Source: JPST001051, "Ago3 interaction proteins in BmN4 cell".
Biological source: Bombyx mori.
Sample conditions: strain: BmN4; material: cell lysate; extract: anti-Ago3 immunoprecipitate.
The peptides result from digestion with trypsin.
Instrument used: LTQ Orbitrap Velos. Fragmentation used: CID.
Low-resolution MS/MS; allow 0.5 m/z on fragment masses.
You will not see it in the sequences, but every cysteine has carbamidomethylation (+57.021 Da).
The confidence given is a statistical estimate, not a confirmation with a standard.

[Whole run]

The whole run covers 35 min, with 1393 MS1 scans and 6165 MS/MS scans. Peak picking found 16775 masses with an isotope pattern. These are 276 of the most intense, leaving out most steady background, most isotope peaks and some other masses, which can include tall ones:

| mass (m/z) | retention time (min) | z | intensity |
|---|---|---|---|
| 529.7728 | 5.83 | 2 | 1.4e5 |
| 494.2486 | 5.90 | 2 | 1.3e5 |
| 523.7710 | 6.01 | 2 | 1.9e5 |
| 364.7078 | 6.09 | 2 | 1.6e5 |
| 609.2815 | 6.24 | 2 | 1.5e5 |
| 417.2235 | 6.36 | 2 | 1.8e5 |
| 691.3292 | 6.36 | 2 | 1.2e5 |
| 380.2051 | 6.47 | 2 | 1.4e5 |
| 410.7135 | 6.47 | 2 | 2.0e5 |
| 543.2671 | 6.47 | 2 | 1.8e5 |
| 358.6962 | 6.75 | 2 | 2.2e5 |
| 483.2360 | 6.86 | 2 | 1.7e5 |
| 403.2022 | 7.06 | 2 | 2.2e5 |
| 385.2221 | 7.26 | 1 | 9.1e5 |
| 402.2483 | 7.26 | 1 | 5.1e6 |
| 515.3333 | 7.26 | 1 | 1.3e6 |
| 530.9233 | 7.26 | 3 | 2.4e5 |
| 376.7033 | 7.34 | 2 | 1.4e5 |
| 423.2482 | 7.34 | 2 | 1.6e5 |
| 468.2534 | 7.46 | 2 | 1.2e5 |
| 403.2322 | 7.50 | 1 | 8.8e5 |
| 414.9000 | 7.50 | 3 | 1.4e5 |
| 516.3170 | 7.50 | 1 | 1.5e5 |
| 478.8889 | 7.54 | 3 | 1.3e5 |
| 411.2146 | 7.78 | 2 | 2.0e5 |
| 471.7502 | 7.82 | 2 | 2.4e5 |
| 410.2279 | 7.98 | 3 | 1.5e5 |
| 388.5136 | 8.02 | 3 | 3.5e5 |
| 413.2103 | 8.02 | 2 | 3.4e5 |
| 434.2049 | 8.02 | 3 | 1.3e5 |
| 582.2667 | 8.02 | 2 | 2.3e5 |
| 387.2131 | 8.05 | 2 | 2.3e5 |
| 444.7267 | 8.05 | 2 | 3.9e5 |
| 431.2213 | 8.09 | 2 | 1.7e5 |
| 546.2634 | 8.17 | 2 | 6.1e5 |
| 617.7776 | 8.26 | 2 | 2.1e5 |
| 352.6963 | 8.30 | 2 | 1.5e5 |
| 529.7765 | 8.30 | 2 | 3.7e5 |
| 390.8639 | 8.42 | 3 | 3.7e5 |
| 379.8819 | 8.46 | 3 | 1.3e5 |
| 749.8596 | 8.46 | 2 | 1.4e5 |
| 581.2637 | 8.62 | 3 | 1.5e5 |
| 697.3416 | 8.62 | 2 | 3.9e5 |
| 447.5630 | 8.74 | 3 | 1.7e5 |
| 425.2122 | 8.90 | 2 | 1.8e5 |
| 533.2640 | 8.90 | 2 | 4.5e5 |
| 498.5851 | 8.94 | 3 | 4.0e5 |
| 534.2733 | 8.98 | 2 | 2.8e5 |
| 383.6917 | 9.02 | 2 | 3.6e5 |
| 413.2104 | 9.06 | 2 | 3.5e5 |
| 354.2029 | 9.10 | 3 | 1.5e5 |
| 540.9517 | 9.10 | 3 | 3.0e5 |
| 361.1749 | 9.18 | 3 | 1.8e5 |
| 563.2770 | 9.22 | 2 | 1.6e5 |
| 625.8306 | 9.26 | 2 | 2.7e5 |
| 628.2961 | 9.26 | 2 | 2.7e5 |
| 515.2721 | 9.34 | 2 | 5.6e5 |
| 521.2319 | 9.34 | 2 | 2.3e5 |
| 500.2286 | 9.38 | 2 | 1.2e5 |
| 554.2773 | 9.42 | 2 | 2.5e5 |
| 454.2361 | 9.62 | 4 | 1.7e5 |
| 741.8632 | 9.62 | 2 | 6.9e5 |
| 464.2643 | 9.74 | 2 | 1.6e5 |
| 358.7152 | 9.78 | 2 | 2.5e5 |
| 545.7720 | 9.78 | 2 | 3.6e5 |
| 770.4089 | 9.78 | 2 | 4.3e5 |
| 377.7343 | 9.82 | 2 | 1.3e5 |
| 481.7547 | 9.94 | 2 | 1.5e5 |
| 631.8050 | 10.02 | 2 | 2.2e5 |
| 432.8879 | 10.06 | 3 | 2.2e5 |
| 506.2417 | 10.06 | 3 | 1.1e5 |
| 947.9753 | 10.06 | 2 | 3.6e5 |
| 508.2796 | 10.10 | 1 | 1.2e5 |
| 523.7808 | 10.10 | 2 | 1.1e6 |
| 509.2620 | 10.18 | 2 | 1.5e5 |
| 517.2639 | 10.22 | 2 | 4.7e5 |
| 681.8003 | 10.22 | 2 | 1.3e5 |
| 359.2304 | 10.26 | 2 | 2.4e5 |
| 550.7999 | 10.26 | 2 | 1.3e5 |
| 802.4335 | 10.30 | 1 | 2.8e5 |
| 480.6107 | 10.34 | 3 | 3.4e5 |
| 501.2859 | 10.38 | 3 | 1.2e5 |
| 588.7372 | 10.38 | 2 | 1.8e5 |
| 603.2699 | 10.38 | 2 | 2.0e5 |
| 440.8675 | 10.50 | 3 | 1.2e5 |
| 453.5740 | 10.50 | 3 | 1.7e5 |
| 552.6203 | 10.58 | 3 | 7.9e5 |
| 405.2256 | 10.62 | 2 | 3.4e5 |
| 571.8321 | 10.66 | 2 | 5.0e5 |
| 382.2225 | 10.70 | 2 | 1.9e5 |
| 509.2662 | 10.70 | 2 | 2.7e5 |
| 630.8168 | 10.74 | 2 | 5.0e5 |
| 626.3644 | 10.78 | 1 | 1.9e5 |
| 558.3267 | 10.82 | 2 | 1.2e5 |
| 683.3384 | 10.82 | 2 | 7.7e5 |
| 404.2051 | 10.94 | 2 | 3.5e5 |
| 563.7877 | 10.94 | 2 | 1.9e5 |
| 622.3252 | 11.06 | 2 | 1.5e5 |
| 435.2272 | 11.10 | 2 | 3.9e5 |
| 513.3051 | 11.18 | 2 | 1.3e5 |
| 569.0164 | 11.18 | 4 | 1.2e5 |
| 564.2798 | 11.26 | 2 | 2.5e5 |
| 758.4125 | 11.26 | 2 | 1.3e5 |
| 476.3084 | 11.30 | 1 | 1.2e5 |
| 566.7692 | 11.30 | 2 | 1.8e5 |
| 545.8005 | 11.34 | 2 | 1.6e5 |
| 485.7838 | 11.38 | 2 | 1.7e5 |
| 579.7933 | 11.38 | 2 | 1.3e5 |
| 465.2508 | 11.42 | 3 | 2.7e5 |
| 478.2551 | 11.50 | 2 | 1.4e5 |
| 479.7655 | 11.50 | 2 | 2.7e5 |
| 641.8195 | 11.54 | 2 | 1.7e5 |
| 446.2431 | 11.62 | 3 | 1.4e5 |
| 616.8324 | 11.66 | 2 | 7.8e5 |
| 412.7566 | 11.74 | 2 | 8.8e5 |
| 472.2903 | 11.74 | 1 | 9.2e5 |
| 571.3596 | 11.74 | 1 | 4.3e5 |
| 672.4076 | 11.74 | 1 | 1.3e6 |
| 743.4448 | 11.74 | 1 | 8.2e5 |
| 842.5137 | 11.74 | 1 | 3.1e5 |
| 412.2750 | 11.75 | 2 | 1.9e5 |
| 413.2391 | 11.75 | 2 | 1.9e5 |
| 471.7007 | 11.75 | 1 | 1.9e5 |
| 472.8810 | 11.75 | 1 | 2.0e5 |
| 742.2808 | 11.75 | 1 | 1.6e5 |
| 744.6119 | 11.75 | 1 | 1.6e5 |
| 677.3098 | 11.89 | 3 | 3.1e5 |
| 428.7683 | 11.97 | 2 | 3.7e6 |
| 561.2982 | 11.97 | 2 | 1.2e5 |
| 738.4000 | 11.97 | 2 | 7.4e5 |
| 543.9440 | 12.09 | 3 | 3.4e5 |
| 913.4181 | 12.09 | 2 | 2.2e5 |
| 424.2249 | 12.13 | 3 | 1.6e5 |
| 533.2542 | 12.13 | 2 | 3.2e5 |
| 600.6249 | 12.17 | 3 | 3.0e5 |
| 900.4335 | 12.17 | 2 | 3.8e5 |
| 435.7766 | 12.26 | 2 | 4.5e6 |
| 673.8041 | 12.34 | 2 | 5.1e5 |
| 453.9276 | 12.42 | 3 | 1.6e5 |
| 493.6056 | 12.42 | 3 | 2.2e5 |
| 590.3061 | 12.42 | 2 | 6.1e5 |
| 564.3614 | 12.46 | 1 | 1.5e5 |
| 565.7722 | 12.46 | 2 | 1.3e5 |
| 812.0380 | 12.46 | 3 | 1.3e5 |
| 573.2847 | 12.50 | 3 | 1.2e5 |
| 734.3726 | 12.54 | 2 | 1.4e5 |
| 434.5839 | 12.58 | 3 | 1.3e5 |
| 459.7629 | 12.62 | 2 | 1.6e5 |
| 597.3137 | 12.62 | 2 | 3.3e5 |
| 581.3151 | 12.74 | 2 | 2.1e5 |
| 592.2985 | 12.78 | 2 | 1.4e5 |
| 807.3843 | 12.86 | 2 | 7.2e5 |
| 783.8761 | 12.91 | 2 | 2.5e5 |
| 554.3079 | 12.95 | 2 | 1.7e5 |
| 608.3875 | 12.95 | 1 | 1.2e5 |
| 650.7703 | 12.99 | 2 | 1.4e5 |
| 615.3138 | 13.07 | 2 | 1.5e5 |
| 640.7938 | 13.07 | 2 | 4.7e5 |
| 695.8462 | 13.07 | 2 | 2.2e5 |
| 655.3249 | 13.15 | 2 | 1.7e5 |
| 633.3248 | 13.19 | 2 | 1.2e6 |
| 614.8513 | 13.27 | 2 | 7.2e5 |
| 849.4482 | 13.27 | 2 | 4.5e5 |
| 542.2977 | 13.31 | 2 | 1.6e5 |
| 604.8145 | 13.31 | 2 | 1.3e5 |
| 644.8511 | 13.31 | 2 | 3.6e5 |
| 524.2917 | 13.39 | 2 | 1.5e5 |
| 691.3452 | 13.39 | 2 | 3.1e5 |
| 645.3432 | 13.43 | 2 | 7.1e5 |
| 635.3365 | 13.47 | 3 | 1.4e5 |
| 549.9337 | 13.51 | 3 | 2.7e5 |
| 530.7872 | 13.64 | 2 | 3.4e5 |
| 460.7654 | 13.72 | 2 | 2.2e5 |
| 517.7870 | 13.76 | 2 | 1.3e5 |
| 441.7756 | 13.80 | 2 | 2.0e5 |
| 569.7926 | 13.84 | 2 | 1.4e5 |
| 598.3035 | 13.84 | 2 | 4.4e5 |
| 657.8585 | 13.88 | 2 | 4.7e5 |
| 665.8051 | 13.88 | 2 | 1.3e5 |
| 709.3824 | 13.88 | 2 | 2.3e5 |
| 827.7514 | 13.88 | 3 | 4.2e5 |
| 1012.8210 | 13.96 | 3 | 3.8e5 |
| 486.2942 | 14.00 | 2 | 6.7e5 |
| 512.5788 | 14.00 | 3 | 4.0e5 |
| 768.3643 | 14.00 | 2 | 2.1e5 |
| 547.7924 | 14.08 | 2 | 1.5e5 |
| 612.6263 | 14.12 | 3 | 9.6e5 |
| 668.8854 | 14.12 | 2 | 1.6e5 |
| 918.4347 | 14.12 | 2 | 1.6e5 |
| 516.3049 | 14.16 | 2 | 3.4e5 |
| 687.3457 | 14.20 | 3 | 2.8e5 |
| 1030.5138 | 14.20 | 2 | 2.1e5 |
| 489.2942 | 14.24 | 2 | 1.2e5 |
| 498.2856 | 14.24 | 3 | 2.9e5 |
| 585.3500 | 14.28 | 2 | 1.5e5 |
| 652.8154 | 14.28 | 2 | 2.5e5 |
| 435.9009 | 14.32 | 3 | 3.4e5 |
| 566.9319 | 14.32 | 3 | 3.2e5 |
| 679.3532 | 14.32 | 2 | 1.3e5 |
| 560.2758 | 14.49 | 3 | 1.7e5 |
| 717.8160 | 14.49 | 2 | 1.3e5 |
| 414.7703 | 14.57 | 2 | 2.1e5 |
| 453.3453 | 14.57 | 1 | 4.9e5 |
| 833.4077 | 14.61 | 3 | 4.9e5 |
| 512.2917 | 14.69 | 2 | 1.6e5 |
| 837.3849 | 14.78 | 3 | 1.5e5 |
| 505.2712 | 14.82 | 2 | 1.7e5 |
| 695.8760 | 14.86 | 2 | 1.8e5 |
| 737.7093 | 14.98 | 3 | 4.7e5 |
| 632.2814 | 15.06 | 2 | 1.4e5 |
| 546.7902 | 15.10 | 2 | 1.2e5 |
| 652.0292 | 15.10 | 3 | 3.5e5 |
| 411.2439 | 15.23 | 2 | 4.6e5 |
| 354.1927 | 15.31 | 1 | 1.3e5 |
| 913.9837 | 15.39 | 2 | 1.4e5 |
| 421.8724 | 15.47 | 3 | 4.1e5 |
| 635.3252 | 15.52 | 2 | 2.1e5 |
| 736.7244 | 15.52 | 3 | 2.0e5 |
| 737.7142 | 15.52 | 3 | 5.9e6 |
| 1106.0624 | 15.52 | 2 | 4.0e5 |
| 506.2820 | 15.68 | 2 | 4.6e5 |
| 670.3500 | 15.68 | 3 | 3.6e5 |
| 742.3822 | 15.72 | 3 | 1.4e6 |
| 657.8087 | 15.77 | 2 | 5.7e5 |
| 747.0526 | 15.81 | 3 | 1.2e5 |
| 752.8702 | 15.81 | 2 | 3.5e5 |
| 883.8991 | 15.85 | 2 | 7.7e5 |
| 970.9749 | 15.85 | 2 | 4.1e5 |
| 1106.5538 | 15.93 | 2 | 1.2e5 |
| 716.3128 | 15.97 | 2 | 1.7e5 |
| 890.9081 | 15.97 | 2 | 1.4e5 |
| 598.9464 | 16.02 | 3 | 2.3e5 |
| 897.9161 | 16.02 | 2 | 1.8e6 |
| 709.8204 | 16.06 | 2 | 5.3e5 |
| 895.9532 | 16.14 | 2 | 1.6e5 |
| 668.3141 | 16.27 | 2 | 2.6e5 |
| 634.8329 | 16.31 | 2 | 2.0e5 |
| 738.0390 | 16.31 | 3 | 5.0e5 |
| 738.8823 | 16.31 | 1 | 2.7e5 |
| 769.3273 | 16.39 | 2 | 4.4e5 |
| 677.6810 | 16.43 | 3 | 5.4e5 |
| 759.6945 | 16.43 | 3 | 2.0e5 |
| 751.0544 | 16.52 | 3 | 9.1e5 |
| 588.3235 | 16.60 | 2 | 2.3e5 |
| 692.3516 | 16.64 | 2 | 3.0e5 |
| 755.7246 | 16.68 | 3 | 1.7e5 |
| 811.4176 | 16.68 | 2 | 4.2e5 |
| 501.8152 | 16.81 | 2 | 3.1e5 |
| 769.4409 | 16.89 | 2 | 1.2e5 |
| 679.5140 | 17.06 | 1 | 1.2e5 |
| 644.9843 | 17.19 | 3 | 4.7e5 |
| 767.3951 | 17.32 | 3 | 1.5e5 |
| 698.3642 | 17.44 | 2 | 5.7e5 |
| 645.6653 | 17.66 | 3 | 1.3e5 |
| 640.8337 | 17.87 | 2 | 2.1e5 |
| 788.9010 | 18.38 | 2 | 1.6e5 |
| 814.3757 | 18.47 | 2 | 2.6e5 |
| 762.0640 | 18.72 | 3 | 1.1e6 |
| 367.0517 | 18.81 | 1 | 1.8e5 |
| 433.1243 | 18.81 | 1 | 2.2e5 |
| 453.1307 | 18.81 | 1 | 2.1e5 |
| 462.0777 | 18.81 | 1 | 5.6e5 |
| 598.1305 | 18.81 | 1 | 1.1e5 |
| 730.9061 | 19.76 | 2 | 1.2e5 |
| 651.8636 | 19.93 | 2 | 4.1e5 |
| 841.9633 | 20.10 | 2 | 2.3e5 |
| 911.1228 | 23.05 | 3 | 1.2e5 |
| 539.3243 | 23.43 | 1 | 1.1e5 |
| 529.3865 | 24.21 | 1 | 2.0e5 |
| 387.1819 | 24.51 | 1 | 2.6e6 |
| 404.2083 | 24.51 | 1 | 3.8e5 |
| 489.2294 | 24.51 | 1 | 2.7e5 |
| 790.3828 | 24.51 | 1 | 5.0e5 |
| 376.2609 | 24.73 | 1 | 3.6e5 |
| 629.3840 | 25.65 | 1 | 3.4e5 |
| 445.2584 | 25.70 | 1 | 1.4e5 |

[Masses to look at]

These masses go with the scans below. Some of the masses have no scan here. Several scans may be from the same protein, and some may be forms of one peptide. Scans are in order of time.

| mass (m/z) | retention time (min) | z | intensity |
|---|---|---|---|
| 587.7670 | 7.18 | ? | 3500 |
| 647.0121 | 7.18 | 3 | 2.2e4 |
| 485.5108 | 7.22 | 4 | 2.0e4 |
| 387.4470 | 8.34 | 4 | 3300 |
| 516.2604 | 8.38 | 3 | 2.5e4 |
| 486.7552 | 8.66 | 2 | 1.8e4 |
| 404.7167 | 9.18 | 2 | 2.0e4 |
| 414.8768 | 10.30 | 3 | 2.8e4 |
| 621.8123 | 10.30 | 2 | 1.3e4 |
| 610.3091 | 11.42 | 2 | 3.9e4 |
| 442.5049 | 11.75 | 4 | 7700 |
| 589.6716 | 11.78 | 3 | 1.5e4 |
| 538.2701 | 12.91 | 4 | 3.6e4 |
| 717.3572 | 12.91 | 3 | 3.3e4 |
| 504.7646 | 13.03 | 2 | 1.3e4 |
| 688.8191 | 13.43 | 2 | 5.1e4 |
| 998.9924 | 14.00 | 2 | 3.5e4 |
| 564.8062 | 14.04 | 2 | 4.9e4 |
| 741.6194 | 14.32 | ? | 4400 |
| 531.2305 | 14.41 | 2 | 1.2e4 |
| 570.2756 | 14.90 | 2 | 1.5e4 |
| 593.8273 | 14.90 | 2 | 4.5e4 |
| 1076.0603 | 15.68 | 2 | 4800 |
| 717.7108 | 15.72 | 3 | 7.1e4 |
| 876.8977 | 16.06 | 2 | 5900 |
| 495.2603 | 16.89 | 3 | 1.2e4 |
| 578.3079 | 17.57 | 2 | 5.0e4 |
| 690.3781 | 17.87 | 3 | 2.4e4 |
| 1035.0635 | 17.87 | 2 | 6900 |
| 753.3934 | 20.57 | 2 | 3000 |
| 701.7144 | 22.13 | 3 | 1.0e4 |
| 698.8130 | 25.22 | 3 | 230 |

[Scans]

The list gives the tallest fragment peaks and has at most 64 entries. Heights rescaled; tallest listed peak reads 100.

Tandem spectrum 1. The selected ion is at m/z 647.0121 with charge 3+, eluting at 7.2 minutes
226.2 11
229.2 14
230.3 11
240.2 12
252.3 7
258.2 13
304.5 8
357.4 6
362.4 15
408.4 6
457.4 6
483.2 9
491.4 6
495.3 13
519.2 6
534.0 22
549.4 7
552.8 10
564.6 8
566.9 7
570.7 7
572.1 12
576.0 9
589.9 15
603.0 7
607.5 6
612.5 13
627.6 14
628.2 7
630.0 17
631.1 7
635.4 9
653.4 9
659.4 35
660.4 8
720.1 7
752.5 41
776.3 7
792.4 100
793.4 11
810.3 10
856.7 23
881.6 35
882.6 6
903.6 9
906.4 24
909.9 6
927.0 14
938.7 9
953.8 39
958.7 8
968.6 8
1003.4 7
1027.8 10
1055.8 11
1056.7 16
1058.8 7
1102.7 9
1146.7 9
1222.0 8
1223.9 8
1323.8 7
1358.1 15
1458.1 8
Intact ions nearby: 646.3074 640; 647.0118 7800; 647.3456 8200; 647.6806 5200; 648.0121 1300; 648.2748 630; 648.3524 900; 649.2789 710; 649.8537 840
Likeliest peptide: VEKPQAVESSPKPAETNK
Probability: 99%
Next best: none
Interpreted peaks:
mz,ion
792.4,y15++
752.5,b7
659.4,y6
881.6,b8
362.4,y3
229.2,b2
653.4,b6
968.6,b9
660.4,y6 13C
1058.8,y10
882.6,b8 13C
357.4,b3
491.4,y4

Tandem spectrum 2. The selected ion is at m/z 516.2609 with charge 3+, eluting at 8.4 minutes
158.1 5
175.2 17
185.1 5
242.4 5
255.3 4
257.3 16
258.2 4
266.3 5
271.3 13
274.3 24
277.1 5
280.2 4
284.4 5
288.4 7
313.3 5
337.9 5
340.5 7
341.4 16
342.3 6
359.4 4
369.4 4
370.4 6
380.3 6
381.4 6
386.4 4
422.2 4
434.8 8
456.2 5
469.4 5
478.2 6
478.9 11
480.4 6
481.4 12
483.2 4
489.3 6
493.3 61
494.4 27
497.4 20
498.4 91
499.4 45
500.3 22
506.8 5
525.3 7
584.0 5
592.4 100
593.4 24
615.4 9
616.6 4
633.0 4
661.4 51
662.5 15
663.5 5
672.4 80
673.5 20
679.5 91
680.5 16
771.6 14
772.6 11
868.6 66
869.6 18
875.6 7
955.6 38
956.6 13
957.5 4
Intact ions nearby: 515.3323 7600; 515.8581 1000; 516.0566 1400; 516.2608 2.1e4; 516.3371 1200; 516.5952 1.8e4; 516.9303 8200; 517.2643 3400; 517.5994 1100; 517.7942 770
Likeliest peptide: HQNIVSPVGDSHEK
Probability: 99%
Next best: none
Interpreted peaks:
mz,ion
592.4,b5
679.5,b6
672.4,y6
868.6,y8
493.3,b4
661.4,b6-H2O
955.6,y9
494.4,b4 13C
593.4,b5 13C
673.5,y6 13C
869.6,y8 13C
680.5,b6 13C
662.5,b6-H2O 13C
956.6,y9 13C
615.4,y5
434.8,y8++
875.6,b8
478.2,y9++
266.3,b2
386.4,y7++
616.6,y5 13C

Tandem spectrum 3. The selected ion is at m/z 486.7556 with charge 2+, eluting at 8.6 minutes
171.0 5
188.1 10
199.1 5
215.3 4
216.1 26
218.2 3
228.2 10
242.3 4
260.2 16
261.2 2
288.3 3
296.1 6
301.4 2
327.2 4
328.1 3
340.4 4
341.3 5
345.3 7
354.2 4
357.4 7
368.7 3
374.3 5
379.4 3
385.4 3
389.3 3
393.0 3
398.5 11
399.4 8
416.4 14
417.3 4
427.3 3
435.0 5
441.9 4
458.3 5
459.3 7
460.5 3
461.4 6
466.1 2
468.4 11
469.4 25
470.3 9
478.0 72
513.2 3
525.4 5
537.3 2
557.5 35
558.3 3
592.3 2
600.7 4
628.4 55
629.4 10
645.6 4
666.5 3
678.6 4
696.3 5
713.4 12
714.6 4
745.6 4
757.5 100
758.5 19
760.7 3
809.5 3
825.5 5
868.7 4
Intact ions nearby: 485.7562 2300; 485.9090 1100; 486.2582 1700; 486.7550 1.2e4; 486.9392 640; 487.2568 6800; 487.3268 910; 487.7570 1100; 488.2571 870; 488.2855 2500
Likeliest peptide: NTEAPAELK
Probability: 99%
Next best: none
Interpreted peaks:
mz,ion
757.5,y7
478.0,prec-H2O++
628.4,y6
557.5,y5
216.1,b2
758.5,y7 13C
260.2,y2
416.4,b4
713.4,b7
629.4,y6 13C
188.1,a2
345.3,b3
199.1,b2-NH3
696.3,b7-NH3
714.6,b7 13C
242.3,y2-H2O
417.3,b4 13C
327.2,b3-H2O
558.3,y5 13C
389.3,y3
809.5,b8-NH3
513.2,b5

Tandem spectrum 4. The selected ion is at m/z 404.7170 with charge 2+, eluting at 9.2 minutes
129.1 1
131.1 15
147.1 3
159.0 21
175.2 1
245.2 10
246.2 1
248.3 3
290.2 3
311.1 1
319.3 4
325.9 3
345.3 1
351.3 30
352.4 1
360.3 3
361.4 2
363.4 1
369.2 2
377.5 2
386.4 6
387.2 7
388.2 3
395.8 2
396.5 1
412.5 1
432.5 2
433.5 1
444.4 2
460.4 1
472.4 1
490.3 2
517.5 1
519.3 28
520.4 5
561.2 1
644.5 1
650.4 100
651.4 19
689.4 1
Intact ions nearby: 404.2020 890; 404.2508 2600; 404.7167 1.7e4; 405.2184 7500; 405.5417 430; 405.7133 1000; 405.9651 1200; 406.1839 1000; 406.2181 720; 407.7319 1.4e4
Likeliest peptide: SAMSIATK
Probability: 99%
Next best: none
Interpreted peaks:
mz,ion
650.4,y6
519.3,y5
159.0,b2
651.4,y6 13C
131.1,a2
520.4,y5 13C
319.3,y3
147.1,y1
325.9,y6++
290.2,b3
248.3,y2
395.8,prec-H2O++
377.5,b4
432.5,y4

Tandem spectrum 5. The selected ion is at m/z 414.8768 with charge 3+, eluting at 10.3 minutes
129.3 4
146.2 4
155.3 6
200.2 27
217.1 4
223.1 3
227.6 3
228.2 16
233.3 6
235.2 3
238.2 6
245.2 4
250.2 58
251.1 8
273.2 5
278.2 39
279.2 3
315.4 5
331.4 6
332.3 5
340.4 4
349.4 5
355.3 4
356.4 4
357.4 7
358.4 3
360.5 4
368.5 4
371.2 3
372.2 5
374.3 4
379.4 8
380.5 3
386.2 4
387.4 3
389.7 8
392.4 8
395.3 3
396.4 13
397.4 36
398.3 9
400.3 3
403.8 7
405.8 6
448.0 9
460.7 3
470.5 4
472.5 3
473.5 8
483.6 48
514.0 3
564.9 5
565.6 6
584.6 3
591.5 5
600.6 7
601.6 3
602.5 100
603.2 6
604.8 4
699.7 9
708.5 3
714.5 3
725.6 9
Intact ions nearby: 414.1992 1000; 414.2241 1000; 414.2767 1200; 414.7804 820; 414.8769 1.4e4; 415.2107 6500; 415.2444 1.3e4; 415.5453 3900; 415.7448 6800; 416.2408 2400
Likeliest peptide: NYADRYEAIK
Probability: 90%
Next best: none
Interpreted peaks:
mz,ion
250.2,a2
483.6,y8++
278.2,b2
448.0,y7++ or b7-H2O++

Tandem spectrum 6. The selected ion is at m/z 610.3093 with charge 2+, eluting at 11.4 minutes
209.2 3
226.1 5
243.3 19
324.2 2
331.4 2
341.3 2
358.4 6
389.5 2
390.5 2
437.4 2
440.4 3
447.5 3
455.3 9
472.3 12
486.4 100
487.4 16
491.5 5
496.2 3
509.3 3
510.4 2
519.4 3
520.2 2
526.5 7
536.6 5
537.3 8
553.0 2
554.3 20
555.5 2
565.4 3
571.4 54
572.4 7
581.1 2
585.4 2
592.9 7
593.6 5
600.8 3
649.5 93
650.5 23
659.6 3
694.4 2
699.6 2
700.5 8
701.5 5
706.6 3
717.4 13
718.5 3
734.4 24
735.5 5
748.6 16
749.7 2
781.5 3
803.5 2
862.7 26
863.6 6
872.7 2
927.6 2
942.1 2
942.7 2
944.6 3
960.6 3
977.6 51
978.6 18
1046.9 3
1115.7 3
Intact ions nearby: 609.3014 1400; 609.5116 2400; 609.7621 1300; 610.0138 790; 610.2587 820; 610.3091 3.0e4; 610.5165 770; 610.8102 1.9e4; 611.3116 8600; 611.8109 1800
Likeliest peptide: NQDNVYPLTR
Probability: 99%
Next best: none
Interpreted peaks:
mz,ion
486.4,y4
649.5,y5
571.4,b5
977.6,y8
862.7,y7
734.4,b6
650.5,y5 13C
554.3,b5-NH3
243.3,b2
978.6,y8 13C
487.4,y4 13C
748.6,y6
717.4,b6-NH3
472.3,b4
455.3,b4-NH3
572.4,b5 13C
358.4,b3
863.6,y7 13C
735.5,b6 13C
226.1,b2-NH3
718.5,b6-NH3 13C
960.6,y8-NH3
944.6,b8
803.5,a7
749.7,y6 13C
555.5,b5-NH3 13C
341.3,b3-NH3
927.6,b8-NH3
389.5,y3

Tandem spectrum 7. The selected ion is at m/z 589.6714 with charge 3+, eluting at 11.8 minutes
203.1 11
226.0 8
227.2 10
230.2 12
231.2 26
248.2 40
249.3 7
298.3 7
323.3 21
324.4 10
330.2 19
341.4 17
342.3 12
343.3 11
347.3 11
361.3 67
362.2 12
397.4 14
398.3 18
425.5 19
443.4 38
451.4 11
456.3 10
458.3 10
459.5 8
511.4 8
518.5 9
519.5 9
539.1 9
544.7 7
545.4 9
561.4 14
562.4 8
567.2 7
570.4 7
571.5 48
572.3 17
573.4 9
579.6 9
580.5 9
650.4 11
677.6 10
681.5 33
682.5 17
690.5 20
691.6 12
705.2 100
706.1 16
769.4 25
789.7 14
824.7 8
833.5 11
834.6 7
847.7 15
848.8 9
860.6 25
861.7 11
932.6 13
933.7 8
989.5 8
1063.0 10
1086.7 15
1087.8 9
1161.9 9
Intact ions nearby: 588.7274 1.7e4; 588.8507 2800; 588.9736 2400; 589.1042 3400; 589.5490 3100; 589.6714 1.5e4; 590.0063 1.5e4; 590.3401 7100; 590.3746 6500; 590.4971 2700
Likeliest peptide: TEKPPKPEAVETLVTK
Probability: 99%
Next best: none
Interpreted peaks:
mz,ion
705.2,y13++
248.2,y2
443.4,y4-NH3
681.5,b6
231.2,b2
860.6,y8
690.5,y6
682.5,b6 13C
1086.7,y10
561.4,y5
230.2,y2-H2O
833.5,y15++
861.7,y8 13C
203.1,a2
347.3,y3
456.3,b4
1087.8,y10 13C
989.5,y9

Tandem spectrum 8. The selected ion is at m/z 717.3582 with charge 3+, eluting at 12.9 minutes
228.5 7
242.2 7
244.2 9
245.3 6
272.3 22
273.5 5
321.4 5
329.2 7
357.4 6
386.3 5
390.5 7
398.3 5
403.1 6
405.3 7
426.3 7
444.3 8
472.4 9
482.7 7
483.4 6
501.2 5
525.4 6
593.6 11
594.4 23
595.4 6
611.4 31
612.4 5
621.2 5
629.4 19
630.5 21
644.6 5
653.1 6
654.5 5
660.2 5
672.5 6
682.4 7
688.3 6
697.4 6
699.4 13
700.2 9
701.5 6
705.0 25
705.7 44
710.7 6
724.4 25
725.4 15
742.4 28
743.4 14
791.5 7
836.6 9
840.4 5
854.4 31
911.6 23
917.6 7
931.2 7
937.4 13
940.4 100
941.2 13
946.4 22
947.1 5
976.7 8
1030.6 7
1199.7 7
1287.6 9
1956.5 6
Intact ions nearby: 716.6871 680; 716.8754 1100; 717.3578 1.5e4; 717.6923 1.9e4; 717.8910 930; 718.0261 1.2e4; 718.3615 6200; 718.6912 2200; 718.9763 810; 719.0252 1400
Likeliest peptide: DGVGDGQIPYVHSHEVAEIK
Probability: 90%
Next best: none
Interpreted peaks:
mz,ion
940.4,y17++
854.4,y15++
742.4,b8
705.0,y12++
724.4,b8-H2O
911.6,y16++
946.4,b18++
272.3,b3
629.4,b7
743.4,b8 13C
244.2,a3
444.3,b5
242.2,y2-H2O
329.2,b4
931.2,y17-H2O++
426.3,b5-H2O
483.4,b6-H2O
660.2,y18+++
501.2,b6

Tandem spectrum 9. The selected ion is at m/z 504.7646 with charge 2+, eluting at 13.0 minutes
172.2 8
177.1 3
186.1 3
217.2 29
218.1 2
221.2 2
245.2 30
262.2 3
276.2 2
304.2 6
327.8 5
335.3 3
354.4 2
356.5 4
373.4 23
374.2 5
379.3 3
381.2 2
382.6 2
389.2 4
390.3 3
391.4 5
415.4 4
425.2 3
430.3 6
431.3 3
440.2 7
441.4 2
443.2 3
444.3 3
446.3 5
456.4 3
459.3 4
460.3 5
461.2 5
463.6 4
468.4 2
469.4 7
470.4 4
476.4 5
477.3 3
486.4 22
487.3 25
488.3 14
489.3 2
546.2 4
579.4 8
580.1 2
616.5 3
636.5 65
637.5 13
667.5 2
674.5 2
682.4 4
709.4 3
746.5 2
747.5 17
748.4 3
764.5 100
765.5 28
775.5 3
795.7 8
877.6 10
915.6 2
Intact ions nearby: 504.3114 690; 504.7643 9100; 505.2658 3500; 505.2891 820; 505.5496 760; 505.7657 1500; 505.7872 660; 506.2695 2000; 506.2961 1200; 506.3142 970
Likeliest peptide: MIQGPFTSK
Probability: 99%
Next best: none
Interpreted peaks:
mz,ion
764.5,y7
636.5,y6
245.2,b2
217.2,a2 or y2-NH3
765.5,y7 13C
373.4,b3
747.5,y7-NH3 or a7
637.5,y6 13C
877.6,y8
579.4,y5
430.3,b4
374.2,b3 13C
775.5,b7
335.3,y3
746.5,y7-H2O
674.5,b6

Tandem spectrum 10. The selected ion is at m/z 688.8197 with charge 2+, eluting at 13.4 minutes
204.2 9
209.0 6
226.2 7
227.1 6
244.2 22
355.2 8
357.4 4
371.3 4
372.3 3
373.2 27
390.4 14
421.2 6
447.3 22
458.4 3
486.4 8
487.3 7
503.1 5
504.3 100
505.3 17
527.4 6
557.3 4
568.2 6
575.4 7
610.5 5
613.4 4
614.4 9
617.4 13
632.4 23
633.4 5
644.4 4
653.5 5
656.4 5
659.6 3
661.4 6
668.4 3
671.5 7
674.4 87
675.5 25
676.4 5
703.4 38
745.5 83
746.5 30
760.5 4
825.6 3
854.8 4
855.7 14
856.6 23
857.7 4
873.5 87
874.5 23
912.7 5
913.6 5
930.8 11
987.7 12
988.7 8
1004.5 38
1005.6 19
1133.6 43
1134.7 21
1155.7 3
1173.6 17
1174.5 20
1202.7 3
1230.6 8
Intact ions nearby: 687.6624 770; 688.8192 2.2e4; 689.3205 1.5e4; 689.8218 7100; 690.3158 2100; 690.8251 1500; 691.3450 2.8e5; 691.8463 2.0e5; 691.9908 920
Likeliest peptide: DQEMQAGLGGWGK
Probability: 99%
Next best: none
Interpreted peaks:
mz,ion
504.3,y5 or b4
873.5,y9
674.4,y7
745.5,y8
1133.6,y11
703.4,b6
1004.5,y10
746.5,y8 13C
373.2,b3
675.5,y7 13C
632.4,b5
874.5,y9 13C
447.3,y4
244.2,b2
1134.7,y11 13C
1005.6,y10 13C
1173.6,b11
390.4,y3
617.4,y6
987.7,b10 or y10-NH3
204.2,y2
614.4,b5-H2O
1230.6,b12
355.2,b3-H2O
226.2,b2-H2O
633.4,b5 13C
656.4,y7-H2O
760.5,b7
1155.7,b11-H2O
1202.7,a12

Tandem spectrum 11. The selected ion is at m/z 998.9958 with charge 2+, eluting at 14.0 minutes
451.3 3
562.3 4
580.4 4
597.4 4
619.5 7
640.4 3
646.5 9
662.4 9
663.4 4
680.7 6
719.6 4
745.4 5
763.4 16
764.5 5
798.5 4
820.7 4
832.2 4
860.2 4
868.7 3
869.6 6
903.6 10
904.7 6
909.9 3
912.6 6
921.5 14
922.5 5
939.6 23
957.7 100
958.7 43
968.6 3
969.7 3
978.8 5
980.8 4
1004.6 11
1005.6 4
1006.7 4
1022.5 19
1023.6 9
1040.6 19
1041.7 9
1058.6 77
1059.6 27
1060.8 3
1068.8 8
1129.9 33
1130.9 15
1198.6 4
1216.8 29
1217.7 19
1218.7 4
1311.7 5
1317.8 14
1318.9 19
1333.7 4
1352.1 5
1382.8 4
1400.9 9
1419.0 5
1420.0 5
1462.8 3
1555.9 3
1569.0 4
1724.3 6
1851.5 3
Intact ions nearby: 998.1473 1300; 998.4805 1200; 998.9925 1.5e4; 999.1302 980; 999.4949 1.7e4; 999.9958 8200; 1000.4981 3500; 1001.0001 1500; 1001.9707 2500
Likeliest peptide: SDFTQTTSATPTLEELQK
Probability: 99%
Next best: none
Interpreted peaks:
mz,ion
957.7,y8
1058.6,y9
958.7,y8 13C
1129.9,y10
1216.8,y11
1059.6,y9 13C
939.6,b9 or y8-H2O
1217.7,y11 13C
1040.6,b10
1022.5,b10-H2O
763.4,b7-H2O
1130.9,y10 13C
1317.8,y12
921.5,b9-H2O
1400.9,y13-H2O
646.5,y5
1023.6,b10-H2O 13C
662.4,b6-H2O
562.3,b5-NH3
1333.7,b13-H2O
1462.8,b14-H2O
451.3,b4

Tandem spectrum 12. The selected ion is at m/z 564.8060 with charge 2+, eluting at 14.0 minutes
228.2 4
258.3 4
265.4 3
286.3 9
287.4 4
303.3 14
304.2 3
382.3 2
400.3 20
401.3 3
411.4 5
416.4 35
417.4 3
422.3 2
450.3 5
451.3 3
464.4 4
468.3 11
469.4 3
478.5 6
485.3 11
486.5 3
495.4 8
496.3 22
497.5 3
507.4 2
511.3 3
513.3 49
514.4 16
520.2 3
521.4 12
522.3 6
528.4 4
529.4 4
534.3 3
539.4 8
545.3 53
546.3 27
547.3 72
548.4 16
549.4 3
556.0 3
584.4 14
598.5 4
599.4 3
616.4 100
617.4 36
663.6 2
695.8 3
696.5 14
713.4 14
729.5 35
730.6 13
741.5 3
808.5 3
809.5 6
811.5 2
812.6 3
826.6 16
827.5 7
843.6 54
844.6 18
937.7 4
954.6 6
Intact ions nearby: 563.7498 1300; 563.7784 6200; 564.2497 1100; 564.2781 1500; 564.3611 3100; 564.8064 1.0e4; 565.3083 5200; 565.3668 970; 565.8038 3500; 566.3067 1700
Likeliest peptide: DGLNLAEIQR
Probability: 99%
Next best: none
Interpreted peaks:
mz,ion
616.4,y5
843.6,y7
545.3,y4
513.3,b5
617.4,y5 13C
729.5,y6
416.4,y3
496.3,b5-NH3
400.3,b4
844.6,y7 13C
826.6,b8
514.4,b5 13C
584.4,b6
713.4,b7
696.5,b7-NH3
303.3,y2
730.6,y6 13C
286.3,b3
495.4,b5-H2O
827.5,b8 13C
809.5,b8-NH3
954.6,b9
528.4,y4-NH3
258.3,a3
808.5,b8-H2O
417.4,y3 13C
401.3,b4 13C
507.4,y9++
382.3,b4-H2O
422.3,y7++

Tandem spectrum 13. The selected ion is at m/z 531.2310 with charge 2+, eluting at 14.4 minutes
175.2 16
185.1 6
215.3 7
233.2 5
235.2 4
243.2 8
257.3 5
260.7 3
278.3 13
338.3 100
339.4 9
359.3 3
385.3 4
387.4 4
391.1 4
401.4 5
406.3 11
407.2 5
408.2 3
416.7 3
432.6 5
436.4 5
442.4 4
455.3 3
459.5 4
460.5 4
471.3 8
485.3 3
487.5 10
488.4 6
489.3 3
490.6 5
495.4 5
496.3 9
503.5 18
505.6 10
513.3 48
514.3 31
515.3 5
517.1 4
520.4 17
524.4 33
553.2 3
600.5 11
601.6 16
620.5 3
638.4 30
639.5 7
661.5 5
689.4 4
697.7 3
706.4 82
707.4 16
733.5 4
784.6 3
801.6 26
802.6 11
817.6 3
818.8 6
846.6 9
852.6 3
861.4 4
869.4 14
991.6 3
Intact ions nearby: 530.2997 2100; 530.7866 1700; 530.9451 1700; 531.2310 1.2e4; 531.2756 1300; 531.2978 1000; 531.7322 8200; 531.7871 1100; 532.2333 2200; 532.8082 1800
Likeliest peptide: EMYNWYR
Probability: 90%
Next best: none
Interpreted peaks:
mz,ion
338.3,y2
706.4,b5-H2O
524.4,y3
638.4,y4
801.6,y5
520.4,b4-H2O
707.4,b5-H2O 13C
175.2,y1
869.4,b6-H2O
802.6,y5 13C
406.3,b3-H2O
243.2,b2-H2O
639.5,y4 13C
233.2,a2
401.4,y5++

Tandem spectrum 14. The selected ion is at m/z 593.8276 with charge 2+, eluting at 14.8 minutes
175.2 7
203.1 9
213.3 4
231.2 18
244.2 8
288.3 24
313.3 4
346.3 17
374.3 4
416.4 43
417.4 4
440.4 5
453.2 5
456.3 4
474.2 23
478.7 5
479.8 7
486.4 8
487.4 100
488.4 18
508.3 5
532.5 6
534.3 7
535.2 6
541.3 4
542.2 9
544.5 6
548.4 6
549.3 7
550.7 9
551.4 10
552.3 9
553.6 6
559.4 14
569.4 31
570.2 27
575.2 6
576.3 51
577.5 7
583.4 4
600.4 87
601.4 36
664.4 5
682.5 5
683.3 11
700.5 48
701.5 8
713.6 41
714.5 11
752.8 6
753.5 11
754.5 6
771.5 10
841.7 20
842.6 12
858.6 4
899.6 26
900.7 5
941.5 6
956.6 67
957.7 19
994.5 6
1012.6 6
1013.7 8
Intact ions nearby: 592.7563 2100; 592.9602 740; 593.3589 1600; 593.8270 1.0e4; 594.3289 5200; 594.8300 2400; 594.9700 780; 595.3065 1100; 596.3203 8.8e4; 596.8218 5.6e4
Likeliest peptide: TEDQILAQLR
Probability: 99%
Next best: none
Interpreted peaks:
mz,ion
487.4,y4
600.4,y5
956.6,y8
700.5,b6
416.4,y3
713.6,y6
601.4,y5 13C
569.4,b5-H2O
899.6,b8
288.3,y2
474.2,b4
841.7,y7
957.7,y8 13C
231.2,b2
488.4,y4 13C
346.3,b3
559.4,a5
842.6,y7 13C
714.5,y6 13C
683.3,b6-NH3
753.5,b7-H2O
771.5,b7
203.1,a2
701.5,b6 13C
175.2,y1
994.5,b9-H2O
1012.6,b9
900.7,b8 13C
682.5,b6-H2O
213.3,b2-H2O
456.3,b4-H2O
417.4,y3 13C
583.4,y5-NH3

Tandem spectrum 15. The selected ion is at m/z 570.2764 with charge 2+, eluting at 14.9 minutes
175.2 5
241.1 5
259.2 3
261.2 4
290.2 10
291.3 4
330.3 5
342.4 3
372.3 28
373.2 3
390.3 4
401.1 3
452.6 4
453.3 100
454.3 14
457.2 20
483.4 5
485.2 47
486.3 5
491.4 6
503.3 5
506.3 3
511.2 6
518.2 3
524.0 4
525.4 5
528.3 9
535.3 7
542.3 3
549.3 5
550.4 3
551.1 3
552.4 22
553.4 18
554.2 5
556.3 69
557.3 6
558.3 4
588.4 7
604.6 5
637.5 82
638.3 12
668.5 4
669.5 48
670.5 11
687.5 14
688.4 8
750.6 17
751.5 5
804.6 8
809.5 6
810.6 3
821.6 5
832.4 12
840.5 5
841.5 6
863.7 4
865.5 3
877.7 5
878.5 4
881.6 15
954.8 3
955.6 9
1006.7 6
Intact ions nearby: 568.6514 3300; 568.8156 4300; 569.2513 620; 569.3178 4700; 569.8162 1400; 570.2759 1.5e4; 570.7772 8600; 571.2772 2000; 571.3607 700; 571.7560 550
Likeliest peptide: EEMLALYDR
Probability: 99%
Next best: none
Interpreted peaks:
mz,ion
453.3,y3
637.5,y5
556.3,b5-H2O
669.5,b6-H2O
372.3,b3-H2O
750.6,y6
881.6,y7
687.5,b6
454.3,y3 13C
832.4,b7-H2O
638.3,y5 13C
670.5,b6-H2O 13C
290.2,y2
688.4,b6 13C
557.3,b5-H2O 13C
175.2,y1
241.1,b2-H2O
751.5,y6 13C
503.3,b4
390.3,b3
373.2,b3-H2O 13C
259.2,b2

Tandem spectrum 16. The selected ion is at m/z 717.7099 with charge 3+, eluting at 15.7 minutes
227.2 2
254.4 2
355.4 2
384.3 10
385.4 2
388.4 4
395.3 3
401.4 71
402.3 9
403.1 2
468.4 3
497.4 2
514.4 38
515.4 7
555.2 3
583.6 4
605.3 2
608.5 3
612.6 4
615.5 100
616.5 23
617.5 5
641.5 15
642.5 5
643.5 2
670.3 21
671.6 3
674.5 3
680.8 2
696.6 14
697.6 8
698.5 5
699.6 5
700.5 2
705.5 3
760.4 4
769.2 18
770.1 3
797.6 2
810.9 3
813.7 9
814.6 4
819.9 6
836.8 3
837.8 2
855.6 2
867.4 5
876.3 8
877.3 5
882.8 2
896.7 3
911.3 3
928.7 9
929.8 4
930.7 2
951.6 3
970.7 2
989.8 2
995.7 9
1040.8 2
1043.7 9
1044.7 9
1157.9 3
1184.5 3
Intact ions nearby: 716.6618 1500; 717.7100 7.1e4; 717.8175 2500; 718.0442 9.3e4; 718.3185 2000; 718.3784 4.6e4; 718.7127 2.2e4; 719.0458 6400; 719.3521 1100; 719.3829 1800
Likeliest peptide: SGENPRPGTVIDDVVTLPER
Probability: 99%
Next best: none
Interpreted peaks:
mz,ion
615.5,y5
401.4,y3
514.4,y4
616.5,y5 13C
769.2,b15++
641.5,b6
696.6,y6-H2O
384.3,y3-NH3
402.3,y3 13C
813.7,y7
928.7,y8
1043.7,y9
876.3,b17++
697.6,y6-H2O 13C
515.4,y4 13C
642.5,b6 13C
929.8,y8 13C
388.4,b4
814.6,y7 13C
612.6,b12++
896.7,b9
468.4,b5-NH3
497.4,y4-NH3
882.8,y16++
385.4,y3-NH3 13C

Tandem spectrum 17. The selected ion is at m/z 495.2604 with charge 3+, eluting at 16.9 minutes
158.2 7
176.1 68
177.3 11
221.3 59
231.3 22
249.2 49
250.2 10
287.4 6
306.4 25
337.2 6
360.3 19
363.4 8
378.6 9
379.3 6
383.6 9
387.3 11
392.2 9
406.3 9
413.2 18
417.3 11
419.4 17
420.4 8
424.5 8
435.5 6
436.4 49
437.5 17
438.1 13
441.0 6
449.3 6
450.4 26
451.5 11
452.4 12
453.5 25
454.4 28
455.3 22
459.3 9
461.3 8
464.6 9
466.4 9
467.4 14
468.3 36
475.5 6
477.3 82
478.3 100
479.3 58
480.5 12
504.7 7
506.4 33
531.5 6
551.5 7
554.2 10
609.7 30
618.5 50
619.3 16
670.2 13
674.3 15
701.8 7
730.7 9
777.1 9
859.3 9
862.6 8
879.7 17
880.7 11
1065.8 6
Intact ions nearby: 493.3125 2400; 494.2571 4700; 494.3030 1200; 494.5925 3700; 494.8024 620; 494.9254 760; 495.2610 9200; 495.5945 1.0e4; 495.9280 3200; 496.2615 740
Likeliest peptide: FTEVKPFESLMR
Probability: 99%
Next best: none
Interpreted peaks:
mz,ion
477.3,b4
221.3,a2
618.5,y10++
249.2,b2
506.4,y4
306.4,y2
360.3,b3-H2O
879.7,y7
419.4,y3
880.7,y7 13C
554.2,y9++
459.3,b4-H2O
862.6,y7-NH3
158.2,y1-NH3
504.7,y8++
1065.8,b9
449.3,a4

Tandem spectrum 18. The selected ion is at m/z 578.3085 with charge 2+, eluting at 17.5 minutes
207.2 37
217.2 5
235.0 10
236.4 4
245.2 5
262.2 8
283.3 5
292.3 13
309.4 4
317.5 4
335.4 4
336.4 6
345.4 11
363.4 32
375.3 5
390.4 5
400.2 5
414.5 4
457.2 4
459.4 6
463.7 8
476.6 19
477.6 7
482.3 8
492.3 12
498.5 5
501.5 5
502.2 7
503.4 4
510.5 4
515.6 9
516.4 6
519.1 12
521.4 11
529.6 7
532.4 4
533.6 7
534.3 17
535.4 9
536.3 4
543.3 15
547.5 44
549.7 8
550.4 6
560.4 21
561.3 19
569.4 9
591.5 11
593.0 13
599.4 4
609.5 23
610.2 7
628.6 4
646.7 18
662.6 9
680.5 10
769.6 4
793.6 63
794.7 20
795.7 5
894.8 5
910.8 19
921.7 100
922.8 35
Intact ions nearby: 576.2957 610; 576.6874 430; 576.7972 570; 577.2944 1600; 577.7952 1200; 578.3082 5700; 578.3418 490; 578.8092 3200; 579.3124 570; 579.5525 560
Likeliest peptide: SFGAFVATLDK
Probability: 99%
Next best: none
Interpreted peaks:
mz,ion
921.7,y9
793.6,y7
547.5,y5
207.2,a2
922.8,y9 13C
363.4,b4
609.5,b6
794.7,y7 13C
476.6,y4
292.3,b3
492.3,b5-H2O
591.5,b6-H2O
345.4,b4-H2O
680.5,b7
569.4,prec-H2O++
262.2,y2
477.6,y4 13C
459.4,y4-NH3
894.8,b9
375.3,y3
217.2,b2-H2O
245.2,y2-NH3
628.6,y6-H2O
510.5,b5
335.4,a4

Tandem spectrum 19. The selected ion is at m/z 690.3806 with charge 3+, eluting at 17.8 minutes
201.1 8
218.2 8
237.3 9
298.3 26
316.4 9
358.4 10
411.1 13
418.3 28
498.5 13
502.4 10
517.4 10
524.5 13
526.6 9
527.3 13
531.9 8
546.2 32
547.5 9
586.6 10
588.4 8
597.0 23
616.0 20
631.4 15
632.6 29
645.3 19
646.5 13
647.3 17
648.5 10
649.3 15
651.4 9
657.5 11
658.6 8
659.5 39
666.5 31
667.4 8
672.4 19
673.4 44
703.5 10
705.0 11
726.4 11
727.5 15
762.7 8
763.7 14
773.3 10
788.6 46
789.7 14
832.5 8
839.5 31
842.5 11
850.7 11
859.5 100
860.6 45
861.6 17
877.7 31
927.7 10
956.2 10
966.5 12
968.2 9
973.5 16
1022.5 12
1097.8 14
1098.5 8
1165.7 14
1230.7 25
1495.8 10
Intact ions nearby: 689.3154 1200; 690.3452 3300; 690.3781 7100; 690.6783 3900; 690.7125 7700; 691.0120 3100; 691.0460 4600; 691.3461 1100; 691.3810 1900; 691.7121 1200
Likeliest peptide: TTLPIGTPSQTLAEIQAEAK
Probability: 99%
Next best: none
Interpreted peaks:
mz,ion
859.5,y8
788.6,y7
860.6,y8 13C
659.5,y6
546.2,y5
877.7,y17++
666.5,b7-H2O
632.6,b13-H2O++
418.3,y4
298.3,b3-H2O
597.0,b12-H2O++
645.3,y12++
1097.8,b11
789.7,y7 13C
842.5,y8-NH3
526.6,b5
667.4,b7-H2O 13C
218.2,y2
762.7,b15++

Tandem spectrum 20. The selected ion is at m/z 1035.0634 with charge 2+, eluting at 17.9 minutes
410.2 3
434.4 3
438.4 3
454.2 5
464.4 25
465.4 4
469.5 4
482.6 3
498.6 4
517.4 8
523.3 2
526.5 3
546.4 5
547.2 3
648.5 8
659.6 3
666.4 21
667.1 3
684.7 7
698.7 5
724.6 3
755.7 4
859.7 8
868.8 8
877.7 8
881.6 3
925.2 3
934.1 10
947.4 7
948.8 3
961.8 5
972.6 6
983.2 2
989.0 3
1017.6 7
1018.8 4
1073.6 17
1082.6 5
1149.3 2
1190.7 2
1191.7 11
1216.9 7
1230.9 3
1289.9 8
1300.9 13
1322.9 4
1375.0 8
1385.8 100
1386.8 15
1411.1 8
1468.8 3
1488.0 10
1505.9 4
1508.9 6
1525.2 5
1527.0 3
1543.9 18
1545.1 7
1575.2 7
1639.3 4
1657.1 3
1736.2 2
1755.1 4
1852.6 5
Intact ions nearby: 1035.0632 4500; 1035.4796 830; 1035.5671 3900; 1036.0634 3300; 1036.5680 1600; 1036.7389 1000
Same neutral mass as scan 19, at another charge and at about the same time. The peaks in common include that scan's b5, y5, y6, y8 and y17++.
Likeliest peptide: TTLPIGTPSQTLAEIQAEAK
Probability: 99%
Next best: none
Interpreted peaks:
mz,ion
1385.8,y13
666.4,b7-H2O
1543.9,y15
1073.6,y10
1386.8,y13 13C
934.1,y18++
868.8,b9 or y17-H2O++
877.7,y17++
859.7,y8
972.6,y9
546.4,y5
1505.9,b15-H2O
1657.1,y16
1468.8,y14-H2O
659.6,y6
1527.0,y15-NH3
526.5,b5
1736.2,y17-H2O

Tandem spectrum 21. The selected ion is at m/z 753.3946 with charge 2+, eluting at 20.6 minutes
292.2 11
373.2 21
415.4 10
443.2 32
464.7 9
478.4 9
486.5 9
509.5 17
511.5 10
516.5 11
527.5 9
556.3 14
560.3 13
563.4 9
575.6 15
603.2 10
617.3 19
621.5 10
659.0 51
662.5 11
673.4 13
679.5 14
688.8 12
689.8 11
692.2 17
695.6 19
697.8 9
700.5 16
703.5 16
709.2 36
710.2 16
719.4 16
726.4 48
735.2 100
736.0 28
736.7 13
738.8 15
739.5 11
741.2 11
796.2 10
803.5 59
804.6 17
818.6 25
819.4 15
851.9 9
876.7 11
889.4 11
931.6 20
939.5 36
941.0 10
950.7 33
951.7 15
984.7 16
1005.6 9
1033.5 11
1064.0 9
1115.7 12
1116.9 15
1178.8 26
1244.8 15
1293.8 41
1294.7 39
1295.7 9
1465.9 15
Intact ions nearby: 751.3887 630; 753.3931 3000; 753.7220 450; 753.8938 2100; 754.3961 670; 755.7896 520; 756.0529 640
Likeliest peptide: IVDDLFDLALEDK
Probability: 99%
Next best: none
Interpreted peaks:
mz,ion
803.5,y7
1293.8,y11
1294.7,y11 13C
950.7,y8
443.2,b4
1178.8,y10
818.6,b7
931.6,b8
804.6,y7 13C
984.7,b9-H2O
703.5,b6
575.6,y5
1244.8,b11
819.4,b7 13C
951.7,y8 13C
556.3,b5
1115.7,b10
415.4,a4
486.5,y4-H2O

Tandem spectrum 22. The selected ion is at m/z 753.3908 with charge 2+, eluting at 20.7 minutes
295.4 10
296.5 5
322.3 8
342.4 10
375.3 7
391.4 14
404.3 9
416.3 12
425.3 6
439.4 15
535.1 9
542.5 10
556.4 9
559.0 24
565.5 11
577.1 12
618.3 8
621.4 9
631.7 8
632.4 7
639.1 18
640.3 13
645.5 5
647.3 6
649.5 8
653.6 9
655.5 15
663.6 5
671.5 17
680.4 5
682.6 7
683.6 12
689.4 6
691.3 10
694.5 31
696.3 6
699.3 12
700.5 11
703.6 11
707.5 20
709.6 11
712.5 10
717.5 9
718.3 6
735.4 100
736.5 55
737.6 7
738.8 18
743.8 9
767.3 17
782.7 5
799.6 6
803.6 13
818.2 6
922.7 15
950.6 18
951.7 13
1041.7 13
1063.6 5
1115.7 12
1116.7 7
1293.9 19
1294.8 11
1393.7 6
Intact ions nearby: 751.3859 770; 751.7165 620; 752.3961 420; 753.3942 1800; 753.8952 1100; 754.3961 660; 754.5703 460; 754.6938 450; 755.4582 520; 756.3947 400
The same precursor as scan 21 and at about the same time. Shared peaks include scan 21's b5, b6, b10, y7, y8 and y11.
Likeliest peptide: IVDDLFDLALEDK
Probability: 90%
Next best: none
Interpreted peaks:
mz,ion
1293.9,y11
950.6,y8
671.5,y6-NH3
391.4,y3
803.6,y7
951.7,y8 13C
1115.7,b10
703.6,b6
1294.8,y11 13C
556.4,b5
1116.7,b10 13C
647.3,y11++
425.3,b4-H2O
1063.6,y9

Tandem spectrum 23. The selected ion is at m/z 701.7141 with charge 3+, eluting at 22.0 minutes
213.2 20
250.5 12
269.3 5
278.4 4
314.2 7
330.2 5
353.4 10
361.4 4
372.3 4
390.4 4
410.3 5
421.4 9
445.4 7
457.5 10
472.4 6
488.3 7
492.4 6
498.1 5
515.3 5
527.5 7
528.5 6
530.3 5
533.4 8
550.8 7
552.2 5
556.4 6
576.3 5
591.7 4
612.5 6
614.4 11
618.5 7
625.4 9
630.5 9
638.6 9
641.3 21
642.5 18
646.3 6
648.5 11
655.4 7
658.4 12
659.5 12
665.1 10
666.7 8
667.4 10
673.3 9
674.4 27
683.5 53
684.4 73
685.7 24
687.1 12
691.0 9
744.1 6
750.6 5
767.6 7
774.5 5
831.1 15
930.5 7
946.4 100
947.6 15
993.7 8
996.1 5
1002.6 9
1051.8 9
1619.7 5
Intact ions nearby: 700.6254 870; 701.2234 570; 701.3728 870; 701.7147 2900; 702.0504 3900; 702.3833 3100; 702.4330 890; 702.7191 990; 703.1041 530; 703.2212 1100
Likeliest peptide: IVDDLFDLALEDKDILQK
Probability: 90%
Next best: none
Interpreted peaks:
mz,ion
946.4,y16++
213.2,b2
831.1,y14++
1002.6,b9
556.4,b5
774.5,y13++

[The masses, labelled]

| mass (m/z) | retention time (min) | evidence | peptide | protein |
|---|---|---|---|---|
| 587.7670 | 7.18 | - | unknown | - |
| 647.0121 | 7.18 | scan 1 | VEKPQAVESSPKPAETNK | GYF domain-containing protein (A0A8R2LXI1) |
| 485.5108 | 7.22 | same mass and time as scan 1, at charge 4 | VEKPQAVESSPKPAETNK | GYF domain-containing protein (A0A8R2LXI1) |
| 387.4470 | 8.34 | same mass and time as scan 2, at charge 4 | HQNIVSPVGDSHEK | GYF domain-containing protein (A0A8R2LXI1) |
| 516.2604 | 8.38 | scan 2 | HQNIVSPVGDSHEK | GYF domain-containing protein (A0A8R2LXI1) |
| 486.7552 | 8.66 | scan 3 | NTEAPAELK | GYF domain-containing protein (A0A8R2LXI1) |
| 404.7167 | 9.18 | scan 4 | SAMSIATK | Siwi |
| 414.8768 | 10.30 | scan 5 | NYADRYEAIK | Siwi |
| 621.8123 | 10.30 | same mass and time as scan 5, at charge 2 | NYADRYEAIK | Siwi |
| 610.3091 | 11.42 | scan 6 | NQDNVYPLTR | GYF domain-containing protein (A0A8R2LXI1) |
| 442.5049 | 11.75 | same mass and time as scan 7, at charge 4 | TEKPPKPEAVETLVTK | GYF domain-containing protein (A0A8R2LXI1) |
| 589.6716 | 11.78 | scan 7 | TEKPPKPEAVETLVTK | GYF domain-containing protein (A0A8R2LXI1) |
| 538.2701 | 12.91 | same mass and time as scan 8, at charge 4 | DGVGDGQIPYVHSHEVAEIK | Siwi |
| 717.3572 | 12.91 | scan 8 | DGVGDGQIPYVHSHEVAEIK | Siwi |
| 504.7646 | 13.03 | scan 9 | MIQGPFTSK | GYF domain-containing protein (A0A8R2LXI1) |
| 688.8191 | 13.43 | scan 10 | DQEMQAGLGGWGK | GYF domain-containing protein (A0A8R2LXI1) |
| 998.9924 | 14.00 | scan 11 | SDFTQTTSATPTLEELQK | GYF domain-containing protein (A0A8R2LXI1) |
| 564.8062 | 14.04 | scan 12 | DGLNLAEIQR | GYF domain-containing protein (A0A8R2LXI1) |
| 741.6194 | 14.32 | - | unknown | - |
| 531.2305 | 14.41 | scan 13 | EMYNWYR | GYF domain-containing protein (A0A8R2LXI1) |
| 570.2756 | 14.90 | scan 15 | EEMLALYDR | GYF domain-containing protein (A0A8R2LXI1) |
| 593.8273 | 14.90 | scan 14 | TEDQILAQLR | GYF domain-containing protein (A0A8R2LXI1) |
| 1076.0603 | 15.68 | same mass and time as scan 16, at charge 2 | SGENPRPGTVIDDVVTLPER | Siwi |
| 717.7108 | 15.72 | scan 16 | SGENPRPGTVIDDVVTLPER | Siwi |
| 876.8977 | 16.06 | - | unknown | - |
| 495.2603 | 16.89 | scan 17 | FTEVKPFESLMR | GYF domain-containing protein (A0A8R2LXI1) |
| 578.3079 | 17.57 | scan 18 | SFGAFVATLDK | Siwi |
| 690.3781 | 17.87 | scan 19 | TTLPIGTPSQTLAEIQAEAK | GYF domain-containing protein (A0A8R2LXI1) |
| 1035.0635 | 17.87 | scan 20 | TTLPIGTPSQTLAEIQAEAK | GYF domain-containing protein (A0A8R2LXI1) |
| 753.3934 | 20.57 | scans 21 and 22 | IVDDLFDLALEDK | GYF domain-containing protein (A0A8R2LXI1) |
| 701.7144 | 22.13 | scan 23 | IVDDLFDLALEDKDILQK | GYF domain-containing protein (A0A8R2LXI1) |
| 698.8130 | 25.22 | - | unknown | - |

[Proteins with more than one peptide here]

- Scans 1, 2, 3, 6, 7, 9, 10, 11, 12, 13, 14, 15, 17, 19, 20, 21, 22 and 23: 16 peptides of GYF domain-containing protein (A0A8R2LXI1). These scans cover residues 84-101, 323-332, 449-460, 489-502, 527-544, 781-796, 943-952, 977-994, 1021-1036, 1214-1223, 1254-1266, 1269-1288 and 1342-1359 of its 1512 residues.
- Scans 4, 5, 8, 16 and 18: 5 peptides of Piwi-like protein Siwi (Siwi, A8D8P8). These scans cover residues 602-611, 634-641, 681-691, 740-759 and 793-812 of its 899 residues.